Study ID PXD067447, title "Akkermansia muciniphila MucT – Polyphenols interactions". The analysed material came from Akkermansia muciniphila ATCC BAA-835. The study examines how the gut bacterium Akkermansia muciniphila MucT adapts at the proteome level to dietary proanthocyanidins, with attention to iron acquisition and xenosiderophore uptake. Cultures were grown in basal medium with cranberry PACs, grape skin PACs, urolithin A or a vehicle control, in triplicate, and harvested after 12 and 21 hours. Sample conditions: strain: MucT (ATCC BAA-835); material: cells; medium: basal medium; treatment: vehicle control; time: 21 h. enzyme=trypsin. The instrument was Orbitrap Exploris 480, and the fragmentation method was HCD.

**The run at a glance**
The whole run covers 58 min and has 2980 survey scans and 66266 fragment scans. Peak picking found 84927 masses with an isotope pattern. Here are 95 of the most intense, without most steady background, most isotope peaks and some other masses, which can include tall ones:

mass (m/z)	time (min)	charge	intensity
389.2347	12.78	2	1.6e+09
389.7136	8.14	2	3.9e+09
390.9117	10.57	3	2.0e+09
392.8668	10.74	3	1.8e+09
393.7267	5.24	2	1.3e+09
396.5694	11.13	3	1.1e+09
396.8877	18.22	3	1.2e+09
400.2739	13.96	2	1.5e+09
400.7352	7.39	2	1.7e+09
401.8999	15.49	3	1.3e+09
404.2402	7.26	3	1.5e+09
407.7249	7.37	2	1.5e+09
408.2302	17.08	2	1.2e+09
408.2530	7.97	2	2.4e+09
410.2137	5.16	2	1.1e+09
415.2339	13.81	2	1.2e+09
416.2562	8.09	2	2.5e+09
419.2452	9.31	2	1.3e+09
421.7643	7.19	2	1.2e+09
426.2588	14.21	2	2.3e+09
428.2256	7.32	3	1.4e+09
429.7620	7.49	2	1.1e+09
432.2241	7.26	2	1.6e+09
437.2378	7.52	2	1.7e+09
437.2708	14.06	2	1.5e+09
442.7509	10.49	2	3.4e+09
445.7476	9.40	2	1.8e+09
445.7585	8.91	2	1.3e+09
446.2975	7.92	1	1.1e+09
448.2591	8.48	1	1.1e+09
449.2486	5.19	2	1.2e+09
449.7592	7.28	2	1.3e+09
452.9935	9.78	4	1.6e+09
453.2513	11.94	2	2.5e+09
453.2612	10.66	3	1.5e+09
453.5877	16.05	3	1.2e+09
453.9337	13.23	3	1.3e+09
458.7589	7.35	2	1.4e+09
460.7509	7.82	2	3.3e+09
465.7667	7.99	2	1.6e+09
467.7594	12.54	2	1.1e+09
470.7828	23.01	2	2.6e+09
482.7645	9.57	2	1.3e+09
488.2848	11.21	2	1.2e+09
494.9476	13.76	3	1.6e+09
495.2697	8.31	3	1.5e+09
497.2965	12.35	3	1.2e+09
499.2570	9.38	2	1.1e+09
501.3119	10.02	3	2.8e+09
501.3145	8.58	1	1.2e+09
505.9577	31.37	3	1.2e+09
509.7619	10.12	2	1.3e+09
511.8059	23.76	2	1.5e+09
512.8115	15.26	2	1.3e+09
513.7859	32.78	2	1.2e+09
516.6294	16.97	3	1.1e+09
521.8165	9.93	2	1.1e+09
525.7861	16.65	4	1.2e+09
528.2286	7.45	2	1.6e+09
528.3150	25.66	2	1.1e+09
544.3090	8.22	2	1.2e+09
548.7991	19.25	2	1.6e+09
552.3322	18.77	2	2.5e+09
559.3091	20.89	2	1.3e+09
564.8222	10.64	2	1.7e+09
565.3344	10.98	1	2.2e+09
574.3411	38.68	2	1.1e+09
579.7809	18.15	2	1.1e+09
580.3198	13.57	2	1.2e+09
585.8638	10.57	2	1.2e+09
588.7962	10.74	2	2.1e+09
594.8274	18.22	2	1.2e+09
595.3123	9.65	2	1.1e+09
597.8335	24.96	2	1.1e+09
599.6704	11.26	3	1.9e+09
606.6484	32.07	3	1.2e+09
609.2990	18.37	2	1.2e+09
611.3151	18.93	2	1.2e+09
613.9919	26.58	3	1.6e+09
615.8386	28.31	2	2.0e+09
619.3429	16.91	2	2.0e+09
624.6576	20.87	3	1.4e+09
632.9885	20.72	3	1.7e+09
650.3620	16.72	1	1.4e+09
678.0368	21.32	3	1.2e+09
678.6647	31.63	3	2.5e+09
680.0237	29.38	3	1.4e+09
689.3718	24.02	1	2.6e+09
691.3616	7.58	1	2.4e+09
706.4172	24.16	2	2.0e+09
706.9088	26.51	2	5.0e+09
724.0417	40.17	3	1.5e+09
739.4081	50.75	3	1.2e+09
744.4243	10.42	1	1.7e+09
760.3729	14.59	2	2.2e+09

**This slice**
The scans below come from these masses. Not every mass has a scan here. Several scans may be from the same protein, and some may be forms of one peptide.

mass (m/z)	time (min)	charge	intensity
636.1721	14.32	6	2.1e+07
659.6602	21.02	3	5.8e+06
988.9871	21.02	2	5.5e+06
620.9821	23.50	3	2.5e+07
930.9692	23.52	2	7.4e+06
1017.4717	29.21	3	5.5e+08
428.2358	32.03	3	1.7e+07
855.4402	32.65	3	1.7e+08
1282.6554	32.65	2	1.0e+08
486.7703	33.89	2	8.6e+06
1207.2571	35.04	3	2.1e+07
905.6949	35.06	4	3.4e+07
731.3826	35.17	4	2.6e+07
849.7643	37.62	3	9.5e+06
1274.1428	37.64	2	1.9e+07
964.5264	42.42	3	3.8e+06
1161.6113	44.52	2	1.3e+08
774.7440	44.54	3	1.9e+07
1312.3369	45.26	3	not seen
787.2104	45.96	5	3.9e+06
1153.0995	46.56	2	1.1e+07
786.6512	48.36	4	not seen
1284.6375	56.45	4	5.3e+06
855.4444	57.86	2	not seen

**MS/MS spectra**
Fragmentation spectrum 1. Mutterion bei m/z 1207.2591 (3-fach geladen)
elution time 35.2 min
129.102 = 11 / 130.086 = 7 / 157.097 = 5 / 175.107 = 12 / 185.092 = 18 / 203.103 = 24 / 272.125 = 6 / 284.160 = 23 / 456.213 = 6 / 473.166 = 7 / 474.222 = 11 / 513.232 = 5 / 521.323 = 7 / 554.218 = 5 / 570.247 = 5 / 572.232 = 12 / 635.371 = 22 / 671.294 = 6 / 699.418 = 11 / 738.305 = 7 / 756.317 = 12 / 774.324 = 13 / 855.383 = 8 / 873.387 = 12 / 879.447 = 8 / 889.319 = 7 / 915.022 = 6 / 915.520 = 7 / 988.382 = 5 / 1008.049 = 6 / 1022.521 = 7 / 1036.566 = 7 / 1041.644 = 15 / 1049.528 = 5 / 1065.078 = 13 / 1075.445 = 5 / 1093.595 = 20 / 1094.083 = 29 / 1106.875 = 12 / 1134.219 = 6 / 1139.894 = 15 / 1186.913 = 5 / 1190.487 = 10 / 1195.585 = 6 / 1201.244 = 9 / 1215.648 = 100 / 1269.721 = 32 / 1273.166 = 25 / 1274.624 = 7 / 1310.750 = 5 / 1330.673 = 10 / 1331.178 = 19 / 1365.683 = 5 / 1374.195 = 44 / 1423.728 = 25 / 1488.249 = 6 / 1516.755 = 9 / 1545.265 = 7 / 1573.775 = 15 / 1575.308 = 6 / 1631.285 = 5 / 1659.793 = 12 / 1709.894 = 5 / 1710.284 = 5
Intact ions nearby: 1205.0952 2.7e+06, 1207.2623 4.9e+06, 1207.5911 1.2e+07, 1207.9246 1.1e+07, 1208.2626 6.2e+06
What each peak is: y9 1041.644; y9^2 521.323; y11 1269.721; y11^2 635.371; y12^2 699.418; y17^2 915.022; y19^2 1008.049; y20^2 1036.566; y21^2 1065.078; y22^2 1093.595; y24^2 1215.648; y25^2 1273.166; y26^2 1330.673; y27^2 1374.195; y28^2 1423.728; y29^2 1488.249; y30^2 1516.755; y31^2 1545.265; y32^2 1573.775; y33^2 1631.285; y34^2 1659.793; y34^3 1106.875; y35^3 1139.894; b2 203.103; b5 474.222; b9 774.324; b10 873.387; b12 1075.445; b13 1190.487; y1-H2O 129.102; y1-NH3 130.086; y27-NH3^2 1365.683; b2-H2O 185.092; b3-H2O 284.160; b5-H2O 456.213; b6-H2O 513.232; b7-H2O 570.247; b9-H2O 756.317; b10-H2O 855.383; a2 175.107; precursor-H2O^3 1201.244; internal-VG 157.097; internal-VGD 272.125; y17^2 isotope 915.520; y26^2 isotope 1331.178
Putative IDs:
1. TTVGDGGGEVSDDPFGGGGESSSGLKPMPSIRSLLQK	99%
Protein: Type II and III secretion system protein (Amuc_1098, B2UR39)

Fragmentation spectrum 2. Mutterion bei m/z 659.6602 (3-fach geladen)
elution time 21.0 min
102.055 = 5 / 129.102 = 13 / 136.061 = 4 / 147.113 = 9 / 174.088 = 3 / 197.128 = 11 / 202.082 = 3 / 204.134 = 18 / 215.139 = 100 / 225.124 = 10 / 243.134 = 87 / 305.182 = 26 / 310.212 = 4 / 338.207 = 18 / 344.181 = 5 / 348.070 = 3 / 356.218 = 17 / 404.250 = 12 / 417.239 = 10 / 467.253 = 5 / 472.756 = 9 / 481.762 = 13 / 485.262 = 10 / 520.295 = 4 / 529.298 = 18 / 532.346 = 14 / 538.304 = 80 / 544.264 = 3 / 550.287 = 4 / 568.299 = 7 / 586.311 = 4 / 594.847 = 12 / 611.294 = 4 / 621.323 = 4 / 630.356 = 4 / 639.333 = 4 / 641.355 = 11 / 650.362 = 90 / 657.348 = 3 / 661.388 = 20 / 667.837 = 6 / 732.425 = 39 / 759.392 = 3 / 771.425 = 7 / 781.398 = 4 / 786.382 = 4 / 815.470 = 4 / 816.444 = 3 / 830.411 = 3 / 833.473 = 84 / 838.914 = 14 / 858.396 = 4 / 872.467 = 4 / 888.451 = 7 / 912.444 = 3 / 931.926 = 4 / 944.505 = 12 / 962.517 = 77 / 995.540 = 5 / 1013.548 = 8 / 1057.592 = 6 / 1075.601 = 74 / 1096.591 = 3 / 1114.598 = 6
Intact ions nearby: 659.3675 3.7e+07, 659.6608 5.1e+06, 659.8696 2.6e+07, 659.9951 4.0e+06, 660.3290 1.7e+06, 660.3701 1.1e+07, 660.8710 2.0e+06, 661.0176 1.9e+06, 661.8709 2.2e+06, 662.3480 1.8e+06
What each peak is: y1 147.113; y11^2 611.294; y12^2 667.837; y14^2 781.398; y15^2 838.914; y16^2 888.451; b2 202.082; y1-H2O 129.102; a2 174.088; imm(E) 102.055
Putative IDs:
1. NSVDNLLNSTNRSEASQK	90%
Protein: Type II and III secretion system protein (Amuc_1098, B2UR39)
Another precursor seems to contribute: EILETAEKVTGK (2+, m/z 659.37): y2 204.134; b2 243.134; y3 305.182; b3 356.218; y4 404.250; b4 485.262; y5 532.346; b5 586.311; b6 657.348; y6 661.388; y7 732.425; y8 833.473; y9 962.517; b9 1013.548; y10 1075.601; b10 1114.598

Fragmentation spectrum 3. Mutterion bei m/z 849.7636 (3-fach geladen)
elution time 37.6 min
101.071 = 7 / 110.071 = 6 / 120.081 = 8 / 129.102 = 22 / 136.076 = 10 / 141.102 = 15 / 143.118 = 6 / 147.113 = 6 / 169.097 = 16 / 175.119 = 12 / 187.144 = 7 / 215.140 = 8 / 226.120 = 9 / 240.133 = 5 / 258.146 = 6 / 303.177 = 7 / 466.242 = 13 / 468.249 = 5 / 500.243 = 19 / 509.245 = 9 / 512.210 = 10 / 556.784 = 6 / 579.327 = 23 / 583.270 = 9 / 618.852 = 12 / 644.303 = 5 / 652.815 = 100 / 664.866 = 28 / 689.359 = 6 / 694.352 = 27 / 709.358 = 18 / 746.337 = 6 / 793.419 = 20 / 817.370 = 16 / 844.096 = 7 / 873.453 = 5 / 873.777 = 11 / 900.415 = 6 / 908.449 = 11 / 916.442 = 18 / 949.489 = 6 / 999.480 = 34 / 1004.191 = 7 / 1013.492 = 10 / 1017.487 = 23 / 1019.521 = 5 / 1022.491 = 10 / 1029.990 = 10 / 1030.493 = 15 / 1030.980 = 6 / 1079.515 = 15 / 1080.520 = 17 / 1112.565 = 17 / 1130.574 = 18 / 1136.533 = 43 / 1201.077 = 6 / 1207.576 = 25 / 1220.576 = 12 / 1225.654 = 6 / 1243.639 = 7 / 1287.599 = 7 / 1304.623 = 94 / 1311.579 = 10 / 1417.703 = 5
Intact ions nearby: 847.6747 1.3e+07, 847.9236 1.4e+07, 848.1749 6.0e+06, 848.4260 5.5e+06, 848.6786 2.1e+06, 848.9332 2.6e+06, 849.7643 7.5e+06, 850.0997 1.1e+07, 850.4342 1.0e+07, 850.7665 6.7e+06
What each peak is: y1 175.119; y2 303.177; y3 466.242; y4 579.327; y5 694.352; y6 793.419; y7 908.449; y8 1022.491; y9 1079.515; y10 1136.533; y11 1207.576; y12 1304.623; y12^2 652.815; y13 1417.703; y13^2 709.358; b2 240.133; b4 468.249; b5 583.270; b6 746.337; b7 817.370; b8 916.442; b9 1017.487; b9^2 509.245; b10 1130.574; y12-NH3 1287.599; y12-NH3^2 644.303; b9-H2O 999.480; b9-H2O^2 500.243; b10-H2O 1112.565; b10-H2O^2 556.784; b11-H2O 1225.654; precursor-NH3^3 844.096; internal-PA-CO 141.102; internal-PA 169.097; internal-TI-CO 187.144; internal-TI 215.140; internal-PAG 226.120; internal-PAGGND 512.210; imm(Q) 101.071; imm(Y) 136.076; y9 isotope 1080.520
Putative IDs:
1. [Gln->pyro-Glu]-QKVEDYAVTILPAGGNDVDLYQR	99%
Protein: Type II and III secretion system protein (Amuc_1098, B2UR39)

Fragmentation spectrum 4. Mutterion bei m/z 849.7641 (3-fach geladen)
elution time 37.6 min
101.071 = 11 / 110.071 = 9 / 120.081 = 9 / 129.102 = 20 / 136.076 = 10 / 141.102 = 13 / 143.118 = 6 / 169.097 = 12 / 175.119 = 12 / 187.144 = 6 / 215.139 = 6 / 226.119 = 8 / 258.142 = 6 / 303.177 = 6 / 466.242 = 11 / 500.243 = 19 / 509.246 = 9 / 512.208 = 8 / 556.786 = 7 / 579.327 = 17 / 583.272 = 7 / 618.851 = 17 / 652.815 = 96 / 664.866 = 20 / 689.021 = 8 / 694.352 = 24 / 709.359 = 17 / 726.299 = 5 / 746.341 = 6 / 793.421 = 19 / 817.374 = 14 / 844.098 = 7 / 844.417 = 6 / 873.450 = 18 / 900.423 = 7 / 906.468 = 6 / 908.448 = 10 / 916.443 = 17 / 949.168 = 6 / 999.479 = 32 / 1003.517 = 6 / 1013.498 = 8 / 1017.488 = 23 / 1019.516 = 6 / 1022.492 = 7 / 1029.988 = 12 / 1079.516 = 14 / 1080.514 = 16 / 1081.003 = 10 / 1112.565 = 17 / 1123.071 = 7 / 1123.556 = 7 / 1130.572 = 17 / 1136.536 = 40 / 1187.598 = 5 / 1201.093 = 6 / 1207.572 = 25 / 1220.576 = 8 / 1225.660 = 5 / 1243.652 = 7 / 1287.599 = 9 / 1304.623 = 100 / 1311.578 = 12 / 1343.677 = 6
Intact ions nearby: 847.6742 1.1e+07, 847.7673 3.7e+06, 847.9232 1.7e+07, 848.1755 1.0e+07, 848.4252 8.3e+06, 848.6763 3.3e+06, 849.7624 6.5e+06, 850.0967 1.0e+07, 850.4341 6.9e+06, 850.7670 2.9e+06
Same precursor as scan 3 and at about the same time. Recurring here: that scan's y7, y8, y9, y10, y11, y12, y12^2 and y13^2.
What each peak is: y1 175.119; y2 303.177; y3 466.242; y4 579.327; y5 694.352; y6 793.421; y7 908.448; y8 1022.492; y9 1079.516; y10 1136.536; y11 1207.572; y12 1304.623; y12^2 652.815; y13^2 709.359; b5 583.272; b6 746.341; b7 817.374; b8 916.443; b9 1017.488; b9^2 509.246; b10 1130.572; b11 1243.652; y12-NH3 1287.599; b9-H2O 999.479; b9-H2O^2 500.243; b10-H2O 1112.565; b10-H2O^2 556.786; internal-PA-CO 141.102; internal-PA 169.097; internal-TI-CO 187.144; internal-TI 215.139; internal-PAG 226.119; internal-PAGGND 512.208; imm(Q) 101.071; imm(Y) 136.076; y9 isotope 1080.514
Putative IDs:
1. [Gln->pyro-Glu]-QKVEDYAVTILPAGGNDVDLYQR	99%
Protein: Type II and III secretion system protein (Amuc_1098, B2UR39)

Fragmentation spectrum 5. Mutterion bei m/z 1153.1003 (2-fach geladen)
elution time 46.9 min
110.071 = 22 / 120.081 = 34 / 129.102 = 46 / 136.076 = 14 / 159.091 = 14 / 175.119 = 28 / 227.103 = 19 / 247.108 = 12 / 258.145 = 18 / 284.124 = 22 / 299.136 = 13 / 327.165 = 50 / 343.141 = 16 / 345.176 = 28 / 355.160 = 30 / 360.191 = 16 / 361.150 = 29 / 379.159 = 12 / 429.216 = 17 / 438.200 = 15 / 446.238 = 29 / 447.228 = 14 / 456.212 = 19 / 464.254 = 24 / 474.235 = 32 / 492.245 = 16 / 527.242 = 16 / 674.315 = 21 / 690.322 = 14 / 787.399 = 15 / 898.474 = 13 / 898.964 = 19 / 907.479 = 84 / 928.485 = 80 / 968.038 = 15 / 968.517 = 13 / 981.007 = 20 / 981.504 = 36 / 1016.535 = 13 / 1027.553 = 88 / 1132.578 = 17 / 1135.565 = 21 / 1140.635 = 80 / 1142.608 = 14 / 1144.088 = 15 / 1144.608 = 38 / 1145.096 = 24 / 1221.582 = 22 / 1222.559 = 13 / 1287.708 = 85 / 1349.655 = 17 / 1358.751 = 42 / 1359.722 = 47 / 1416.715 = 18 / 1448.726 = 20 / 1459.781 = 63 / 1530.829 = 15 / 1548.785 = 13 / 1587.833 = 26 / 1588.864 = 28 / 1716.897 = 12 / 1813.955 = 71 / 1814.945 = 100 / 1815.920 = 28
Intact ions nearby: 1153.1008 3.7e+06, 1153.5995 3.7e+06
What each peak is: y1 175.119; y9 928.485; y10 1027.553; y11 1140.635; y12 1287.708; y13 1358.751; y14 1459.781; y15 1530.829; y16 1587.833; y17 1716.897; y18 1813.955; y18^2 907.479; y19^2 981.007; b3 258.145; b4 345.176; b5 492.245; b16 1548.785; y18-H2O^2 898.474; y18-NH3^2 898.964; b4-H2O 327.165; b5-H2O 474.235; a5 464.254; precursor-H2O^2 1144.088; internal-PE 227.103; internal-PEG 284.124; internal-PEGA 355.160; internal-PEGAT 456.212; internal-PEGATA 527.242; imm(F) 120.081; y19^2 isotope 981.504; y18 isotope 1814.945
Putative IDs:
1. SGISFPEGATAFLVNGN[Ammonia-loss]SSLVVR	35%
2. SGISFPEGATAFLVN[Ammonia-loss]GNSSLVVR	35%
Same sequence; the site is what is uncertain.
Protein: Type II and III secretion system protein (Amuc_1098, B2UR39), if the peptide is right

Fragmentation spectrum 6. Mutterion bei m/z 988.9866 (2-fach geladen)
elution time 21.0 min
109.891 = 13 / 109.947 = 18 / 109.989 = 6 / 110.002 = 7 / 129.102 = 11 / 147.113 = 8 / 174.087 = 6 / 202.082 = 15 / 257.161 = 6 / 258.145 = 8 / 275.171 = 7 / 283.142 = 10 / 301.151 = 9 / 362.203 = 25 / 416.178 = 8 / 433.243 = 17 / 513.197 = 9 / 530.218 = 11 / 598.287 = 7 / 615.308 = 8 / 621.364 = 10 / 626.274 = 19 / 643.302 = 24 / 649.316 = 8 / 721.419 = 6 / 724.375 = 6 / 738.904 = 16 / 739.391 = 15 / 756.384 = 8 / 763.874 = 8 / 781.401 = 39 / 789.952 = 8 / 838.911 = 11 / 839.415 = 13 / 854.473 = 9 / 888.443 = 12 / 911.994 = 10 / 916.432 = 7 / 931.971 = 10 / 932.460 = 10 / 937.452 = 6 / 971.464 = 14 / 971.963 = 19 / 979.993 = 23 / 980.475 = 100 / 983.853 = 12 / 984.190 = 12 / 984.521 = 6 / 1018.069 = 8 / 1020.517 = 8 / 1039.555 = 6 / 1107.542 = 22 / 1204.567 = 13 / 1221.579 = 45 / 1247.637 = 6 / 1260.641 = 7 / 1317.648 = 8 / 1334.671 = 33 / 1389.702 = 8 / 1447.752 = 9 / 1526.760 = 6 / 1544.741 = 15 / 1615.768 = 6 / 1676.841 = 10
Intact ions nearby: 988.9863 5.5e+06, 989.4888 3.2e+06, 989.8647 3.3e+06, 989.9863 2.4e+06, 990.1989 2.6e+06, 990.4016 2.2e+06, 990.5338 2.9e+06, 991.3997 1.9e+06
The same neutral mass as scan 2, at another charge and at about the same time. The peaks in common include scan 2's b2, y1, y14^2, y15^2 and y16^2.
What each peak is: y1 147.113; y2 275.171; y3 362.203; y4 433.243; y6 649.316; y9 1020.517; y10 1107.542; y11 1221.579; y12 1334.671; y13 1447.752; y13^2 724.375; y14^2 781.401; y15 1676.841; y15^2 838.911; y16^2 888.443; y17^2 931.971; b2 202.082; b3 301.151; b4 416.178; b5 530.218; b6 643.302; b7 756.384; b14 1544.741; b15 1615.768; y1-H2O 129.102; y2-H2O 257.161; y2-NH3 258.145; y11-NH3 1204.567; y12-NH3 1317.648; b3-H2O 283.142; b5-NH3 513.197; b6-NH3 626.274; b14-H2O^2 763.874; a2 174.087; a6 615.308; precursor-H2O^2 979.993; precursor-NH3^2 980.475; y15^2 isotope 839.415
Putative IDs:
1. NSVDNLLNSTNRSEASQK	99%
Protein: Type II and III secretion system protein (Amuc_1098, B2UR39)

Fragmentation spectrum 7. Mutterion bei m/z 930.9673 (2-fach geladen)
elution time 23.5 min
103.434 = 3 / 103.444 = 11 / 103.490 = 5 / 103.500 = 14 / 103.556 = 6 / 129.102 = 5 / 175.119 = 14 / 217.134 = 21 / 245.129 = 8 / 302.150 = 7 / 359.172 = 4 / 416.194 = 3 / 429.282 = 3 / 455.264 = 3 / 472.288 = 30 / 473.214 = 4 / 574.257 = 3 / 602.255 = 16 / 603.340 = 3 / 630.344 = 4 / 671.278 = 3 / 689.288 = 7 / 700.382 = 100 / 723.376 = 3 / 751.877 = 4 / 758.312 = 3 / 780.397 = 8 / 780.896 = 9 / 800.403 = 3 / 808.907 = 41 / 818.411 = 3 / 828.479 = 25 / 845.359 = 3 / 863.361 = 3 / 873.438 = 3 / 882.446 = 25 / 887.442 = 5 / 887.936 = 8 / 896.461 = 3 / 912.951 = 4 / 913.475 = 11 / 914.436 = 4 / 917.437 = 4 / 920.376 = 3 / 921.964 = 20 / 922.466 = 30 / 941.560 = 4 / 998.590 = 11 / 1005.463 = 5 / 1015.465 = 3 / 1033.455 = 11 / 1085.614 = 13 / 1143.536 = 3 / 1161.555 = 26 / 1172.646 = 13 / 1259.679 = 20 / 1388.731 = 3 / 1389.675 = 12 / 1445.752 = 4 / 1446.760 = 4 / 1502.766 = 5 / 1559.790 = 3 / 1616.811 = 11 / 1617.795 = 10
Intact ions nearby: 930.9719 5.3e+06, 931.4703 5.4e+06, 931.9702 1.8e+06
What each peak is: y1 175.119; y4 472.288; y6 700.382; y7 828.479; y8 941.560; y9 998.590; y10 1085.614; y11 1172.646; y12 1259.679; y12^2 630.344; y13 1388.731; y14 1445.752; y14^2 723.376; y15 1502.766; y16 1559.790; y16^2 780.397; y17 1616.811; y17^2 808.907; y18^2 882.446; b2 245.129; b3 302.150; b4 359.172; b5 416.194; b6 473.214; b7 602.255; b8 689.288; b10 863.361; b11 920.376; b12 1033.455; b13 1161.555; y4-NH3 455.264; y18-H2O^2 873.438; b8-H2O 671.278; b9-H2O 758.312; b13-H2O 1143.536; a2 217.134; a12 1005.463; precursor-H2O^2 921.964; y16^2 isotope 780.896; precursor-H2O^2 isotope 922.466; y14 isotope 1446.760
Putative IDs:
1. PFGGGGESSSGLKPMPSIR	99%
Protein: Type II and III secretion system protein (Amuc_1098, B2UR39)

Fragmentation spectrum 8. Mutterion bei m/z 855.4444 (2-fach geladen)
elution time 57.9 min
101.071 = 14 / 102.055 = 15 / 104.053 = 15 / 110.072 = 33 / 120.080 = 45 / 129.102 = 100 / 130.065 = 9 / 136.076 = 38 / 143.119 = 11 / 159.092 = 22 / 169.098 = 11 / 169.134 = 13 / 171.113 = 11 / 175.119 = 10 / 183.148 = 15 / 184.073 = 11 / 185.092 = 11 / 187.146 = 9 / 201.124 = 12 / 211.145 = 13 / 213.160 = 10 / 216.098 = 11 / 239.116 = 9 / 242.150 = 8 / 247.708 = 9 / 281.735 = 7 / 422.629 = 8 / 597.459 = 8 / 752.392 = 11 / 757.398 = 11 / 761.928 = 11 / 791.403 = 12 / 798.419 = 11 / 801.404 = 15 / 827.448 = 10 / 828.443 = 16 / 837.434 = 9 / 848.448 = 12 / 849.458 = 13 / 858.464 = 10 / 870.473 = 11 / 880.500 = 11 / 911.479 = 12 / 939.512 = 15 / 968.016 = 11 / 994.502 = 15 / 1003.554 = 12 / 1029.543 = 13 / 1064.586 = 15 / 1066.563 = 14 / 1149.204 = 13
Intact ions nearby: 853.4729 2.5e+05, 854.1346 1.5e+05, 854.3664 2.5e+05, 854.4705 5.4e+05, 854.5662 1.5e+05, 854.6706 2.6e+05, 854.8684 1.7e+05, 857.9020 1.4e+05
What each peak is: no assignments
Putative IDs: unknown

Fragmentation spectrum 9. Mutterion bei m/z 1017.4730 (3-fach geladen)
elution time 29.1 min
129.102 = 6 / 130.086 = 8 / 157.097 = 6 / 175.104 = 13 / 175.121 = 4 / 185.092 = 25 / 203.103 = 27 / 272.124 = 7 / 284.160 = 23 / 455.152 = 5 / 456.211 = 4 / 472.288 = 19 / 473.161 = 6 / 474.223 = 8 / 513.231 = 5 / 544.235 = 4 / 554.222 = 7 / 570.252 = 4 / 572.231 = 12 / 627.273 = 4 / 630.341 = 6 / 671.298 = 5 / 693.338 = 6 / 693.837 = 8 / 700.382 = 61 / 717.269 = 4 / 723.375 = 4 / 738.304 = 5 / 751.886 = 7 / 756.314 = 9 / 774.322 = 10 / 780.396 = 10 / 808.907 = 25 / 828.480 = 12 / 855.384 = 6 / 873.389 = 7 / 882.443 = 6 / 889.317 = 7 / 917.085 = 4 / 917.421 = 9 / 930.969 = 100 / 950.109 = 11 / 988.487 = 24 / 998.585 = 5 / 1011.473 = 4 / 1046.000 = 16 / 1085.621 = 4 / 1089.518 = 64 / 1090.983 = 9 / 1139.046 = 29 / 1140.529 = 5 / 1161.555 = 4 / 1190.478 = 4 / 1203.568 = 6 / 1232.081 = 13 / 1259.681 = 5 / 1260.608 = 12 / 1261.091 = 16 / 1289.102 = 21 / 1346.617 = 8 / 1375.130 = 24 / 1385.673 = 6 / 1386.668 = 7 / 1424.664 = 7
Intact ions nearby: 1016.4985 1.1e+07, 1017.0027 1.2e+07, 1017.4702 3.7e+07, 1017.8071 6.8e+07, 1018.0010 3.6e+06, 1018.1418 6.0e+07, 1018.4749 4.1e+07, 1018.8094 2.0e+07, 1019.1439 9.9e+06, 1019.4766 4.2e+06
Against scan 1, the neutral mass is about 569.36 Da lighter. Recurring here: scan 1's b2, b5, b9, b10 and b13. Shifted by that mass, divided by the ion's charge: that scan's y9 to 472.288 (y4 here), y17^2 to 630.341 (y12^2 here), y19^2 to 723.375 (y14^2 here), y20^2 to 751.886 (y15^2 here), y21^2 to 780.396 (y16^2 here).
What each peak is: y1 175.121; y4 472.288; y6 700.382; y7 828.480; y9 998.585; y10 1085.621; y12 1259.681; y12^2 630.341; y14^2 723.375; y15^2 751.886; y16^2 780.396; y17^2 808.907; y18^2 882.443; y19^2 930.969; y20^2 988.487; y21^2 1046.000; y22^2 1089.518; y23^2 1139.046; y24^2 1203.568; y25^2 1232.081; y26^2 1260.608; y27^2 1289.102; y28^2 1346.617; y29^2 1375.130; y29^3 917.085; y30^2 1424.664; y30^3 950.109; b2 203.103; b5 474.223; b9 774.322; b10 873.389; b13 1190.478; b2-H2O 185.092; b3-H2O 284.160; b5-H2O 456.211; b6-H2O 513.231; b7-H2O 570.252; b8-H2O 627.273; b9-H2O 756.314; b10-H2O 855.384; precursor-H2O^3 1011.473; internal-VG-CO 129.102; internal-VG 157.097; internal-VGD 272.124; y29^3 isotope 917.421
Putative IDs:
1. TTVGDGGGEVSDDPFGGGGESSSGLKPMPSIR	99%
Protein: Type II and III secretion system protein (Amuc_1098, B2UR39)

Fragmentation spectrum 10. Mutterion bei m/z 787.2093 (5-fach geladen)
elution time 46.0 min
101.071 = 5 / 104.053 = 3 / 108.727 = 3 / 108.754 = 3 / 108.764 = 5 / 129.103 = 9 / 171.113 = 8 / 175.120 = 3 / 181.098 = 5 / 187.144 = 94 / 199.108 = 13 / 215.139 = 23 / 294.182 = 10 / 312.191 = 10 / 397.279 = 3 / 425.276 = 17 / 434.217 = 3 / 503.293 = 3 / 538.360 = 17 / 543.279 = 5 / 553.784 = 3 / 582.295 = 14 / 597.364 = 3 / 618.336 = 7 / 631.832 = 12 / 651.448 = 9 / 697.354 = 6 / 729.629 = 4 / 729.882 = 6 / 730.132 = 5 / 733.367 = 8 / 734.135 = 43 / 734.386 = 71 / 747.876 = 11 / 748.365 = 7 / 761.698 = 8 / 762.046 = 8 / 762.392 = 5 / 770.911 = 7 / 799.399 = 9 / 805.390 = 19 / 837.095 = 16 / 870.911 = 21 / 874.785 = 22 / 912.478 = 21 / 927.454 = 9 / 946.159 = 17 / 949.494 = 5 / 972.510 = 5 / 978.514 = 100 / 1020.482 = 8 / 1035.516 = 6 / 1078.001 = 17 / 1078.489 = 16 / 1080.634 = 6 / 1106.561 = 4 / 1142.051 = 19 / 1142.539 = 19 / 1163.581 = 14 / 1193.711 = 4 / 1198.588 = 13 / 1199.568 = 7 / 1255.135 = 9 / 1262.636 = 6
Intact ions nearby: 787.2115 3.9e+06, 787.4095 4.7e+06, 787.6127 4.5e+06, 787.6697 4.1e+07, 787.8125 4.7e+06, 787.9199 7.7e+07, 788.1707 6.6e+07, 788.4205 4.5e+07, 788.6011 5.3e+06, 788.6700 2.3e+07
What each peak is: no assignments
Putative IDs: no reliable match
Seems to contain ions of: TIPTLLIIKDGEIMDTMVGASSKDAIMQR (4+, m/z 787.67): y1 175.120; b2 215.139; b3 312.191; y3 434.217; y5 618.336; y6 733.367; y10 1106.561; y11 1163.581

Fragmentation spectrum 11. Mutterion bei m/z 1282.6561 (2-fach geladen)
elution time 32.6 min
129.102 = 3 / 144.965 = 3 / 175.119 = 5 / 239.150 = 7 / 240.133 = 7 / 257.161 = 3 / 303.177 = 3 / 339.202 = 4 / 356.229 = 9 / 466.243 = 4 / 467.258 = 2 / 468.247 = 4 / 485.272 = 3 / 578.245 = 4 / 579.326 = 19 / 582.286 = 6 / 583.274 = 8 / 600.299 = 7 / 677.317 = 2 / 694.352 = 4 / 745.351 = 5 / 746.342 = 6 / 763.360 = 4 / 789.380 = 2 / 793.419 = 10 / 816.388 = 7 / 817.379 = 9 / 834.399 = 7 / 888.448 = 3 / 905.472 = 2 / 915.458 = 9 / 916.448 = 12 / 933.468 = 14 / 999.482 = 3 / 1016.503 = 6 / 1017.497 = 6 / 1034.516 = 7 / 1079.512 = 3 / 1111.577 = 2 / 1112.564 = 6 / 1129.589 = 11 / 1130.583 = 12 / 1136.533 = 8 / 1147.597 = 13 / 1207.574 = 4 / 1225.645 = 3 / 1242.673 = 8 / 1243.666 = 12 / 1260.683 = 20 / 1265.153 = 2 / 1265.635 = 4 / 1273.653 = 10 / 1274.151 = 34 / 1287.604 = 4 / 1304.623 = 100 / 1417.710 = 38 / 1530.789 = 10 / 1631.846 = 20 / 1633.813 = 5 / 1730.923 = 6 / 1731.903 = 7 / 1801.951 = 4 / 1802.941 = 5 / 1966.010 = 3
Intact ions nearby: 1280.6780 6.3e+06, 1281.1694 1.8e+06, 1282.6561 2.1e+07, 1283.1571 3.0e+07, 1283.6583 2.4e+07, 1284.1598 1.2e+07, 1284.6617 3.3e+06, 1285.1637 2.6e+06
Against scan 4, this peptide measures about 17.03 Da heavier. Shared peaks include that scan's y3, y4, y5, y6, y9, y10, y11 and y12. Moved by the same mass: that scan's b5 to 600.299, b6 to 763.360, b7 to 834.399, b8 to 933.468, b9 to 1034.516.
What each peak is: y1 175.119; y2 303.177; y3 466.243; y4 579.326; y5 694.352; y6 793.419; y9 1079.512; y10 1136.533; y11 1207.574; y12 1304.623; y13 1417.710; y14 1530.789; y15 1631.846; y17 1801.951; b2 257.161; b3 356.229; b4 485.272; b5 600.299; b6 763.360; b7 834.399; b8 933.468; b9 1034.516; b10 1147.597; b11 1260.683; y12-NH3 1287.604; b2-H2O 239.150; b2-NH3 240.133; b3-NH3 339.202; b4-H2O 467.258; b4-NH3 468.247; b5-H2O 582.286; b5-NH3 583.274; b6-H2O 745.351; b6-NH3 746.342; b7-H2O 816.388; b7-NH3 817.379; b8-H2O 915.458; b8-NH3 916.448; b9-H2O 1016.503; b9-NH3 1017.497; b10-H2O 1129.589; b10-NH3 1130.583; b11-H2O 1242.673; b11-NH3 1243.666; a8 905.472; precursor-H2O^2 1273.653; precursor-NH3^2 1274.151; y17 isotope 1802.941
Putative IDs:
1. QKVEDYAVTILPAGGNDVDLYQR	99%
Protein: Type II and III secretion system protein (Amuc_1098, B2UR39)

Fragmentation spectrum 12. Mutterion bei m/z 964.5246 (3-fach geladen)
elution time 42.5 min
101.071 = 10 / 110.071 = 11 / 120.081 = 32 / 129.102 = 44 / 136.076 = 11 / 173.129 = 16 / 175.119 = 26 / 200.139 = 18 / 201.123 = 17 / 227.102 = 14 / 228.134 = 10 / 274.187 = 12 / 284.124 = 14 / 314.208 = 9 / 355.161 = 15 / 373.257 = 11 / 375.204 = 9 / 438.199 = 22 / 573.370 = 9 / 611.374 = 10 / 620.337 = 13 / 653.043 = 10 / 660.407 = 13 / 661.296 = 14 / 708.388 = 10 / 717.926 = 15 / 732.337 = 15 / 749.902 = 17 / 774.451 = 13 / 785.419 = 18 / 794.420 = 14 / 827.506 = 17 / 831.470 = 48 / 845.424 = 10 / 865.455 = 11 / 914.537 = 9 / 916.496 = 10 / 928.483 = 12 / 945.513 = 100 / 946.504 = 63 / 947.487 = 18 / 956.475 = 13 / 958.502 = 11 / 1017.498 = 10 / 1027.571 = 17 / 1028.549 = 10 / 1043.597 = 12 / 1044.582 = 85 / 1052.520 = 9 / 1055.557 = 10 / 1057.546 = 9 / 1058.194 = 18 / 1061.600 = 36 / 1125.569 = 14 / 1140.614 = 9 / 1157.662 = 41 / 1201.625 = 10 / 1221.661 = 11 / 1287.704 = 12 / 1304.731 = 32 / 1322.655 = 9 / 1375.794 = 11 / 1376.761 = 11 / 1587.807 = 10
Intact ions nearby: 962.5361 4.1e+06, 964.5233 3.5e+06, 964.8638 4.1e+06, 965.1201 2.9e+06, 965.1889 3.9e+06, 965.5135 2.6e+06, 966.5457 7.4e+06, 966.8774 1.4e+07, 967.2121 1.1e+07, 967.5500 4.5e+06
What each peak is: y1 175.119; y2 274.187; y3 373.257; y5 573.370; y6 660.407; y7 774.451; y8 831.470; y9 945.513; y10 1044.582; y11 1157.662; y12 1304.731; y13 1375.794; b2 201.123; b3 314.208; b8 827.506; b9 914.537; b10 1061.600; b12 1287.704; b14^2 708.388; b16 1587.807; b16^2 794.420; y9-NH3 928.483; y10-NH3 1027.571; b10-H2O 1043.597; b15-H2O^2 749.902; b16-H2O^2 785.419; a2 173.129; internal-PE 227.102; internal-PEG 284.124; internal-PEGA 355.161; imm(Q) 101.071; imm(F) 120.081
Putative IDs:
1. SLLQKSGISFPEGATAFLVNGNSSLVVR	99%
Protein: Type II and III secretion system protein (Amuc_1098, B2UR39)

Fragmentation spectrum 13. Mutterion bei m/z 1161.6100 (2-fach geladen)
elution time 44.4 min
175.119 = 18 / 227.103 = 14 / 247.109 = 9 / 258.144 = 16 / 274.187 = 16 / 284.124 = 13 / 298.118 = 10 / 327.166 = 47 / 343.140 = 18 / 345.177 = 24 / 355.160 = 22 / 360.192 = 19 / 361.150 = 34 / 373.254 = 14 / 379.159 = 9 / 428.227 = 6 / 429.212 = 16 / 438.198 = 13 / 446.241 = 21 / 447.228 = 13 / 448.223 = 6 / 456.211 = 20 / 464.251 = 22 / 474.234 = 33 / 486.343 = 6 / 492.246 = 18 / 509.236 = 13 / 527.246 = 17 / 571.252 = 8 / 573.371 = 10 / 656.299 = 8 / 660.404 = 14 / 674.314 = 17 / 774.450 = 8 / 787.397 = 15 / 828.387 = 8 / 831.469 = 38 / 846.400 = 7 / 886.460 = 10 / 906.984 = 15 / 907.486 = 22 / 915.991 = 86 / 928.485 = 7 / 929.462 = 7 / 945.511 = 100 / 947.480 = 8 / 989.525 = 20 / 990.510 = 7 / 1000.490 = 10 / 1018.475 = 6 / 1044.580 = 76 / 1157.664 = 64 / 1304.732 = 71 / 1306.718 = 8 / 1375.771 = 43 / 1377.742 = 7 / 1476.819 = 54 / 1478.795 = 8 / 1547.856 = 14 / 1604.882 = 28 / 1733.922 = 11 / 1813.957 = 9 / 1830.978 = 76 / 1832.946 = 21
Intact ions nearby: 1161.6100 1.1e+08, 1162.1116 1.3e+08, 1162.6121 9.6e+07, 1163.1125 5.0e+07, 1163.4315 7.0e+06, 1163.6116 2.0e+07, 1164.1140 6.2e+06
Compared with scan 12, the neutral mass is about 569.35 Da lighter. Shared peaks include scan 12's y6, y7, y8, y9, y10, y11, y12 and y13. Moved by the same mass: scan 12's b10 to 492.246 (b5 here), b16 to 1018.475 (b11 here).
What each peak is: y1 175.119; y2 274.187; y3 373.254; y4 486.343; y5 573.371; y6 660.404; y7 774.450; y8 831.469; y9 945.511; y10 1044.580; y11 1157.664; y12 1304.732; y13 1375.771; y14 1476.819; y15 1547.856; y16 1604.882; y17 1733.922; y18 1830.978; y18^2 915.991; y19^2 989.525; b3 258.144; b4 345.177; b5 492.246; b9 846.400; b11 1018.475; y9-NH3 928.485; y18-NH3 1813.957; y18-H2O^2 906.984; b4-H2O 327.166; b5-H2O 474.234; b9-H2O 828.387; a5 464.251; internal-PE 227.103; internal-PEG 284.124; internal-PEGA 355.160; internal-PEGAT 456.211; internal-PEGATA 527.246; y18-H2O^2 isotope 907.486
Putative IDs:
1. SGISFPEGATAFLVNGNSSLVVR	99%
Protein: Type II and III secretion system protein (Amuc_1098, B2UR39)

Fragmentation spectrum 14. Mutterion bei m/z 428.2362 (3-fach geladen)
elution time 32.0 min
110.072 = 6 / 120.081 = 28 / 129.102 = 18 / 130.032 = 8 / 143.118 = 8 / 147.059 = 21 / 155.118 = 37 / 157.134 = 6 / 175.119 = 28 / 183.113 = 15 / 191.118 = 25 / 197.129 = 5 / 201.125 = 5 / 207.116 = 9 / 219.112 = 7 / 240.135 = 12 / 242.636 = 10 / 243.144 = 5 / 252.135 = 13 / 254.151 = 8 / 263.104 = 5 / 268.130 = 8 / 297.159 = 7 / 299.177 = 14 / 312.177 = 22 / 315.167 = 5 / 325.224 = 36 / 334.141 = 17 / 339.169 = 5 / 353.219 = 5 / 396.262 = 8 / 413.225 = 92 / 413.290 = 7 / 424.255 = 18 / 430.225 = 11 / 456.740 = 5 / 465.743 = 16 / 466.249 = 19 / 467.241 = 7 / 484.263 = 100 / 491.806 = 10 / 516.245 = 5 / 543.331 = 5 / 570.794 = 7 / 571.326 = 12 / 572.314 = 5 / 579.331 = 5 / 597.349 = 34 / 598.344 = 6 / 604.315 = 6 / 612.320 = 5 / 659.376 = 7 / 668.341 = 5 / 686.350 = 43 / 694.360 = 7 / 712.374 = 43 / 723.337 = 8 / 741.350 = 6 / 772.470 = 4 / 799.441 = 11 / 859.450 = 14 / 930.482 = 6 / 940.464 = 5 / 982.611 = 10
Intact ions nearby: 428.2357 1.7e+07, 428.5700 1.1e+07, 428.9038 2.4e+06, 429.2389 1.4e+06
What each peak is: no assignments
Putative IDs: unknown

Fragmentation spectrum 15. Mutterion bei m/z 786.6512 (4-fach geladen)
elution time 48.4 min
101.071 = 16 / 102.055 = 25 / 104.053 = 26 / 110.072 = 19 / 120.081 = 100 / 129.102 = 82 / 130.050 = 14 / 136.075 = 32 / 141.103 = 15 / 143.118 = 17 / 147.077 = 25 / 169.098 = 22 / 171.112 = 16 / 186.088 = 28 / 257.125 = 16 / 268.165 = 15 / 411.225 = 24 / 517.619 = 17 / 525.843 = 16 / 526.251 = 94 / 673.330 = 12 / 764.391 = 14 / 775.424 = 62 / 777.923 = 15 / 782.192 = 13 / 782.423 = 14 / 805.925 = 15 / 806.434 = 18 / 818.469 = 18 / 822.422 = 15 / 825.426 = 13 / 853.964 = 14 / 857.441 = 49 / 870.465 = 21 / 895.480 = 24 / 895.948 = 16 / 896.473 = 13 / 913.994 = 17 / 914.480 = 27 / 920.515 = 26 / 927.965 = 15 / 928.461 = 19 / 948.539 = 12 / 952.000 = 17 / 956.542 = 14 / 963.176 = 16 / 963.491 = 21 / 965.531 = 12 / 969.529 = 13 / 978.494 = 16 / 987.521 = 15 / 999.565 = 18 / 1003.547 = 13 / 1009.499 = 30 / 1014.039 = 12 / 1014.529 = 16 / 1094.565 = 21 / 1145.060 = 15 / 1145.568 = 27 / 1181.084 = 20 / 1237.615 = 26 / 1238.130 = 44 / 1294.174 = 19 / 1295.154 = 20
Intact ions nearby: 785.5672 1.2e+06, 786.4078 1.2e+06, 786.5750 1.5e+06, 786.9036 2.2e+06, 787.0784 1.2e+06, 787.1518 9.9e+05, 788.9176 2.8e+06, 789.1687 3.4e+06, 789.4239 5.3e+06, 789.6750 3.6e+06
What each peak is: y14^2 805.925; y15^2 870.465; y16^2 927.965; y17^2 1009.499; y17^3 673.330; y19^2 1094.565; y20^2 1145.060; b2 186.088; b3 257.125; y1-H2O 129.102; internal-PGI 268.165; imm(Q) 101.071; imm(E) 102.055; imm(M) 104.053; imm(F) 120.081; imm(Y) 136.075; y16^2 isotope 928.461; y20^2 isotope 1145.568
Putative IDs:
1. NAAPGIMSLTGIYDEGSFQMLMRGLSQKK	90%
Protein: Type II and III secretion system protein (Amuc_1098, B2UR39)

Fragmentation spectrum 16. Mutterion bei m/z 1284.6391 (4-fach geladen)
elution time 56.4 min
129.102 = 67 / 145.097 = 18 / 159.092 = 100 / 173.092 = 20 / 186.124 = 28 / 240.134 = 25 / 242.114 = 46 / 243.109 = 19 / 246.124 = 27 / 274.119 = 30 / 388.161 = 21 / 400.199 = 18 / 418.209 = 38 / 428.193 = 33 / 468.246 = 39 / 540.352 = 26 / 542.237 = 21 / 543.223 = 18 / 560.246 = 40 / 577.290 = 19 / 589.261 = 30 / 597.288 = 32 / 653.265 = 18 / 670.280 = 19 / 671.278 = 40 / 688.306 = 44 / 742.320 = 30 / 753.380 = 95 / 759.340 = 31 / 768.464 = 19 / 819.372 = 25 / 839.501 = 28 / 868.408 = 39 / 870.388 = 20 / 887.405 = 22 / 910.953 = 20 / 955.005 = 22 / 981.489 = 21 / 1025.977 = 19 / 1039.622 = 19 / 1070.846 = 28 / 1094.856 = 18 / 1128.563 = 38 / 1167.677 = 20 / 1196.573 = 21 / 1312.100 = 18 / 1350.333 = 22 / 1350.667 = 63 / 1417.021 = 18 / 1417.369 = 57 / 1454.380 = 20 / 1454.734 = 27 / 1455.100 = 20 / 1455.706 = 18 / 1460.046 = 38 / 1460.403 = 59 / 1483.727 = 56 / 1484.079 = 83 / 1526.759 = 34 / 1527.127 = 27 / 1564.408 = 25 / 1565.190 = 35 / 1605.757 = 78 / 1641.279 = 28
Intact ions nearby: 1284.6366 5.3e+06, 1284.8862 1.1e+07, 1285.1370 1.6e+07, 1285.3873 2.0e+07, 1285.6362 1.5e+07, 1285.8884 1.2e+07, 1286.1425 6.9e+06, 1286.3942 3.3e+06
What each peak is: no assignments
Putative IDs: unknown

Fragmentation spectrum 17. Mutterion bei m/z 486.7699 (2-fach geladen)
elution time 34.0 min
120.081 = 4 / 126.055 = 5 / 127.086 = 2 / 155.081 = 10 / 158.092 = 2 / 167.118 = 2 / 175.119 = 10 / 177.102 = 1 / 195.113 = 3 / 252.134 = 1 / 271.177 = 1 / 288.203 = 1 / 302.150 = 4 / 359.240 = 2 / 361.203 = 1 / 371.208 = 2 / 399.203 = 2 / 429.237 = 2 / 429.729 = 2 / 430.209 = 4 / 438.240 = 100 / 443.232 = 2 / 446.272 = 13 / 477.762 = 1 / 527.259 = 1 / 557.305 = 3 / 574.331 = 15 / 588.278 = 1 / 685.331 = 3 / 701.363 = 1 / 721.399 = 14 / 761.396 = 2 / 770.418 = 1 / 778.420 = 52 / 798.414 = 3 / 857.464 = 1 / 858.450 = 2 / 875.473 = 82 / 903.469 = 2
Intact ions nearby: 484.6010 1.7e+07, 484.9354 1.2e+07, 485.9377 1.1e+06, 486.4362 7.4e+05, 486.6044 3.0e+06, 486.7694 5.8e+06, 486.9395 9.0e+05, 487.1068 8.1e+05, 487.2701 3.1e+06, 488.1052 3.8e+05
What each peak is: y1 175.119; y2 288.203; y3 359.240; y4 446.272; y5 574.331; y6 721.399; y6^2 361.203; y7 778.420; y8 875.473; y8^2 438.240; b2 195.113; b3 252.134; b4 399.203; b5 527.259; b7 685.331; b8 798.414; y1-NH3 158.092; y2-NH3 271.177; y5-NH3 557.305; y7-NH3 761.396; y8-H2O 857.464; y8-NH3 858.450; y8-H2O^2 429.237; y8-NH3^2 429.729; b2-H2O 177.102; a2 167.118; a4 371.208; a8 770.418; precursor-H2O^2 477.762; internal-PG-CO 127.086; internal-PG 155.081; internal-PGF 302.150; internal-PGFQ 430.209; internal-PGFQSA 588.278; imm(F) 120.081
Putative IDs:
1. PPGFQSALR	99%
Protein: Type II and III secretion system protein (Amuc_1098, B2UR39)

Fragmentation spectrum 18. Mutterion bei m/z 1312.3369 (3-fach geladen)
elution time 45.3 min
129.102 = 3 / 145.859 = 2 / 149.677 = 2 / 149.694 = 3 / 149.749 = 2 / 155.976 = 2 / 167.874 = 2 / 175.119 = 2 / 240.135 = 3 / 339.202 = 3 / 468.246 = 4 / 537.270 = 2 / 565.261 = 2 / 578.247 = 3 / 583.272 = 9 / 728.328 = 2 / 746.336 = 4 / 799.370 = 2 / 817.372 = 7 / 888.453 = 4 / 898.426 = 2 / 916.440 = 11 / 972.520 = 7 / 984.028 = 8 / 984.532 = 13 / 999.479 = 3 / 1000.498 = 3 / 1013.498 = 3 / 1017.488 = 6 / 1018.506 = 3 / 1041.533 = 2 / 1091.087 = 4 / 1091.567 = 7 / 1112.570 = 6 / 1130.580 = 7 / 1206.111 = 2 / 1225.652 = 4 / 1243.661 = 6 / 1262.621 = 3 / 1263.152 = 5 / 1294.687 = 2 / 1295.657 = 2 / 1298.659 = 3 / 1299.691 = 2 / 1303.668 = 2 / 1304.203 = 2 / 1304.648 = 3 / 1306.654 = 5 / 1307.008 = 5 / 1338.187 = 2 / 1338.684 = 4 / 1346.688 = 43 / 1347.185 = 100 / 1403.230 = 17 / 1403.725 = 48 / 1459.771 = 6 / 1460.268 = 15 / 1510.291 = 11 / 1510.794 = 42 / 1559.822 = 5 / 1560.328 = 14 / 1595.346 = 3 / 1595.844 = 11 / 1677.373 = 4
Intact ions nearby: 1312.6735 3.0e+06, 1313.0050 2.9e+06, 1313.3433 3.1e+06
Relative to scan 4, the neutral mass is about 1387.72 Da heavier. The peaks in common include scan 4's b5, b6, b7, b8, b9, b10, b11 and y1. Shifted by that mass, divided by the ion's charge: scan 4's y12^2 to 1346.688 (y25^2 here), y13^2 to 1403.230 (y26^2 here).
What each peak is: y1 175.119; y9 972.520; y17^2 984.028; y19^2 1091.087; y23^2 1262.621; y25^2 1346.688; y26^2 1403.230; y27^2 1459.771; y28^2 1510.291; y29^2 1559.822; y30^2 1595.346; b2 240.135; b3 339.202; b4 468.246; b5 583.272; b6 746.336; b7 817.372; b8 916.440; b9 1017.488; b10 1130.580; b11 1243.661; b20^2 1041.533; y25-NH3^2 1338.187; b5-H2O 565.261; b6-H2O 728.328; b7-H2O 799.370; b8-H2O 898.426; b9-H2O 999.479; b10-H2O 1112.570; b11-H2O 1225.652; a8 888.453; precursor-NH3^3 1306.654; y17^2 isotope 984.532; y25-NH3^2 isotope 1338.684; y25^2 isotope 1347.185; y26^2 isotope 1403.725; y27^2 isotope 1460.268; y29^2 isotope 1560.328
Putative IDs:
1. [Gln->pyro-Glu]-QKVEDYAVTILPAGGNDVDLYQRTFSVPPGFQSALR	90%
Protein: Type II and III secretion system protein (Amuc_1098, B2UR39)

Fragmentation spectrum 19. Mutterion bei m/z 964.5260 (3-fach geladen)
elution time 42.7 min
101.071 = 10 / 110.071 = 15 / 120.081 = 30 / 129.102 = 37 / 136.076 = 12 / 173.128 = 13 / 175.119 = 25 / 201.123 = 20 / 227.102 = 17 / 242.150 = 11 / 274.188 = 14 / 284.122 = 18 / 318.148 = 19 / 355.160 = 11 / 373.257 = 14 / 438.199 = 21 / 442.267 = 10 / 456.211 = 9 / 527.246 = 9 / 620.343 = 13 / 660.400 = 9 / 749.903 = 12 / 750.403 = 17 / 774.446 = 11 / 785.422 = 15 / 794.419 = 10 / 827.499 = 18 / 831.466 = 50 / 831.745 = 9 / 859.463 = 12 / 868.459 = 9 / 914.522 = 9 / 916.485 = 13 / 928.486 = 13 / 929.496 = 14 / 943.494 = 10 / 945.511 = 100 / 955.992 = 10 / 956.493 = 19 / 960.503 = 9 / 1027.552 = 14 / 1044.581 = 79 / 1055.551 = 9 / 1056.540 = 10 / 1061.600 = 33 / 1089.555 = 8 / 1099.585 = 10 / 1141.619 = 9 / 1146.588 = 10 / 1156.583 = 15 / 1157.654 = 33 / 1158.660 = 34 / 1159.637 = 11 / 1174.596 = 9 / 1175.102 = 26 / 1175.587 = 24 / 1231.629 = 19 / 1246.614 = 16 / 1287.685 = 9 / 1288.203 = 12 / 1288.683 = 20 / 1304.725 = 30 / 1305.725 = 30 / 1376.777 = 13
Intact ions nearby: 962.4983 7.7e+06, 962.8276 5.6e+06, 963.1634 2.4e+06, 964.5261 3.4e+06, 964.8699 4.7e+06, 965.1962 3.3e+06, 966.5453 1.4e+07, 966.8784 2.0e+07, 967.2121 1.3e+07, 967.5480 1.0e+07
Same precursor as scan 12 and at about the same time. Recurring here: that scan's y3, y6, y7, y8, y9, y10, y11 and y12.
What each peak is: y1 175.119; y2 274.188; y3 373.257; y6 660.400; y7 774.446; y8 831.466; y9 945.511; y10 1044.581; y11 1157.654; y12 1304.725; b2 201.123; b4 442.267; b8 827.499; b9 914.522; b10 1061.600; b11 1158.660; b12 1287.685; b16^2 794.419; y9-NH3 928.486; y10-NH3 1027.552; b11-NH3 1141.619; b15-H2O^2 749.903; b15-NH3^2 750.403; b16-H2O^2 785.422; a2 173.128; internal-PE 227.102; internal-LQ 242.150; internal-PEG 284.122; internal-PEGA 355.160; internal-PEGAT 456.211; internal-PEGATA 527.246; imm(Q) 101.071; imm(F) 120.081; y9-NH3 isotope 929.496; y12 isotope 1305.725
Putative IDs:
1. SLLQKSGISFPEGATAFLVNGNSSLVVR	99%
Protein: Type II and III secretion system protein (Amuc_1098, B2UR39)

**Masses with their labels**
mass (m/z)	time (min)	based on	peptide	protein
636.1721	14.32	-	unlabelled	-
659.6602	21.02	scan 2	NSVDNLLNSTNRSEASQK	Type II and III secretion system protein (B2UR39)
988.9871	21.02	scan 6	NSVDNLLNSTNRSEASQK	Type II and III secretion system protein (B2UR39)
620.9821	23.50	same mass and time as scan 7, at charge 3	PFGGGGESSSGLKPMPSIR	Type II and III secretion system protein (B2UR39)
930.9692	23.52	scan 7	PFGGGGESSSGLKPMPSIR	Type II and III secretion system protein (B2UR39)
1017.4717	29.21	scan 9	TTVGDGGGEVSDDPFGGGGESSSGLKPMPSIR	Type II and III secretion system protein (B2UR39)
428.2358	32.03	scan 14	unlabelled	-
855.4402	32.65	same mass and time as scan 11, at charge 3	QKVEDYAVTILPAGGNDVDLYQR	Type II and III secretion system protein (B2UR39)
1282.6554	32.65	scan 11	QKVEDYAVTILPAGGNDVDLYQR	Type II and III secretion system protein (B2UR39)
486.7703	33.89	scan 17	PPGFQSALR	Type II and III secretion system protein (B2UR39)
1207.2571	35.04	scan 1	TTVGDGGGEVSDDPFGGGGESSSGLKPMPSIRSLLQK	Type II and III secretion system protein (B2UR39)
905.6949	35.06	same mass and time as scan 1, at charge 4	TTVGDGGGEVSDDPFGGGGESSSGLKPMPSIRSLLQK	Type II and III secretion system protein (B2UR39)
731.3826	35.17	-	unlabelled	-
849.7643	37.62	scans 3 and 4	[Gln->pyro-Glu]-QKVEDYAVTILPAGGNDVDLYQR	Type II and III secretion system protein (B2UR39)
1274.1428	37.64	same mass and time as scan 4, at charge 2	[Gln->pyro-Glu]-QKVEDYAVTILPAGGNDVDLYQR	Type II and III secretion system protein (B2UR39)
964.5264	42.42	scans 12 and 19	SLLQKSGISFPEGATAFLVNGNSSLVVR	Type II and III secretion system protein (B2UR39)
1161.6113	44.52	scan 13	SGISFPEGATAFLVNGNSSLVVR	Type II and III secretion system protein (B2UR39)
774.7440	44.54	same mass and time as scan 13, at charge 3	SGISFPEGATAFLVNGNSSLVVR	Type II and III secretion system protein (B2UR39)
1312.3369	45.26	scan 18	[Gln->pyro-Glu]-QKVEDYAVTILPAGGNDVDLYQRTFSVPPGFQSALR	Type II and III secretion system protein (B2UR39)
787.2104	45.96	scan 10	unlabelled	-
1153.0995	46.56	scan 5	SGISFPEGATAFLVNGN[Ammonia-loss]SSLVVR (only a guess)	Type II and III secretion system protein (B2UR39), if the peptide is right
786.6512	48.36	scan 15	NAAPGIMSLTGIYDEGSFQMLMRGLSQKK	Type II and III secretion system protein (B2UR39)
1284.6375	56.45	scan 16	unlabelled	-
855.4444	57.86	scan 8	unlabelled	-

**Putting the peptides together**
- Scans 1, 2, 3, 4, 6, 7, 9, 11, 12, 13, 15, 17, 18 and 19: 10 peptides of Type II and III secretion system protein (Amuc_1098, B2UR39). These scans cover residues 402-497 and 608-654 of its 907 residues. Scan 5 may belong here too.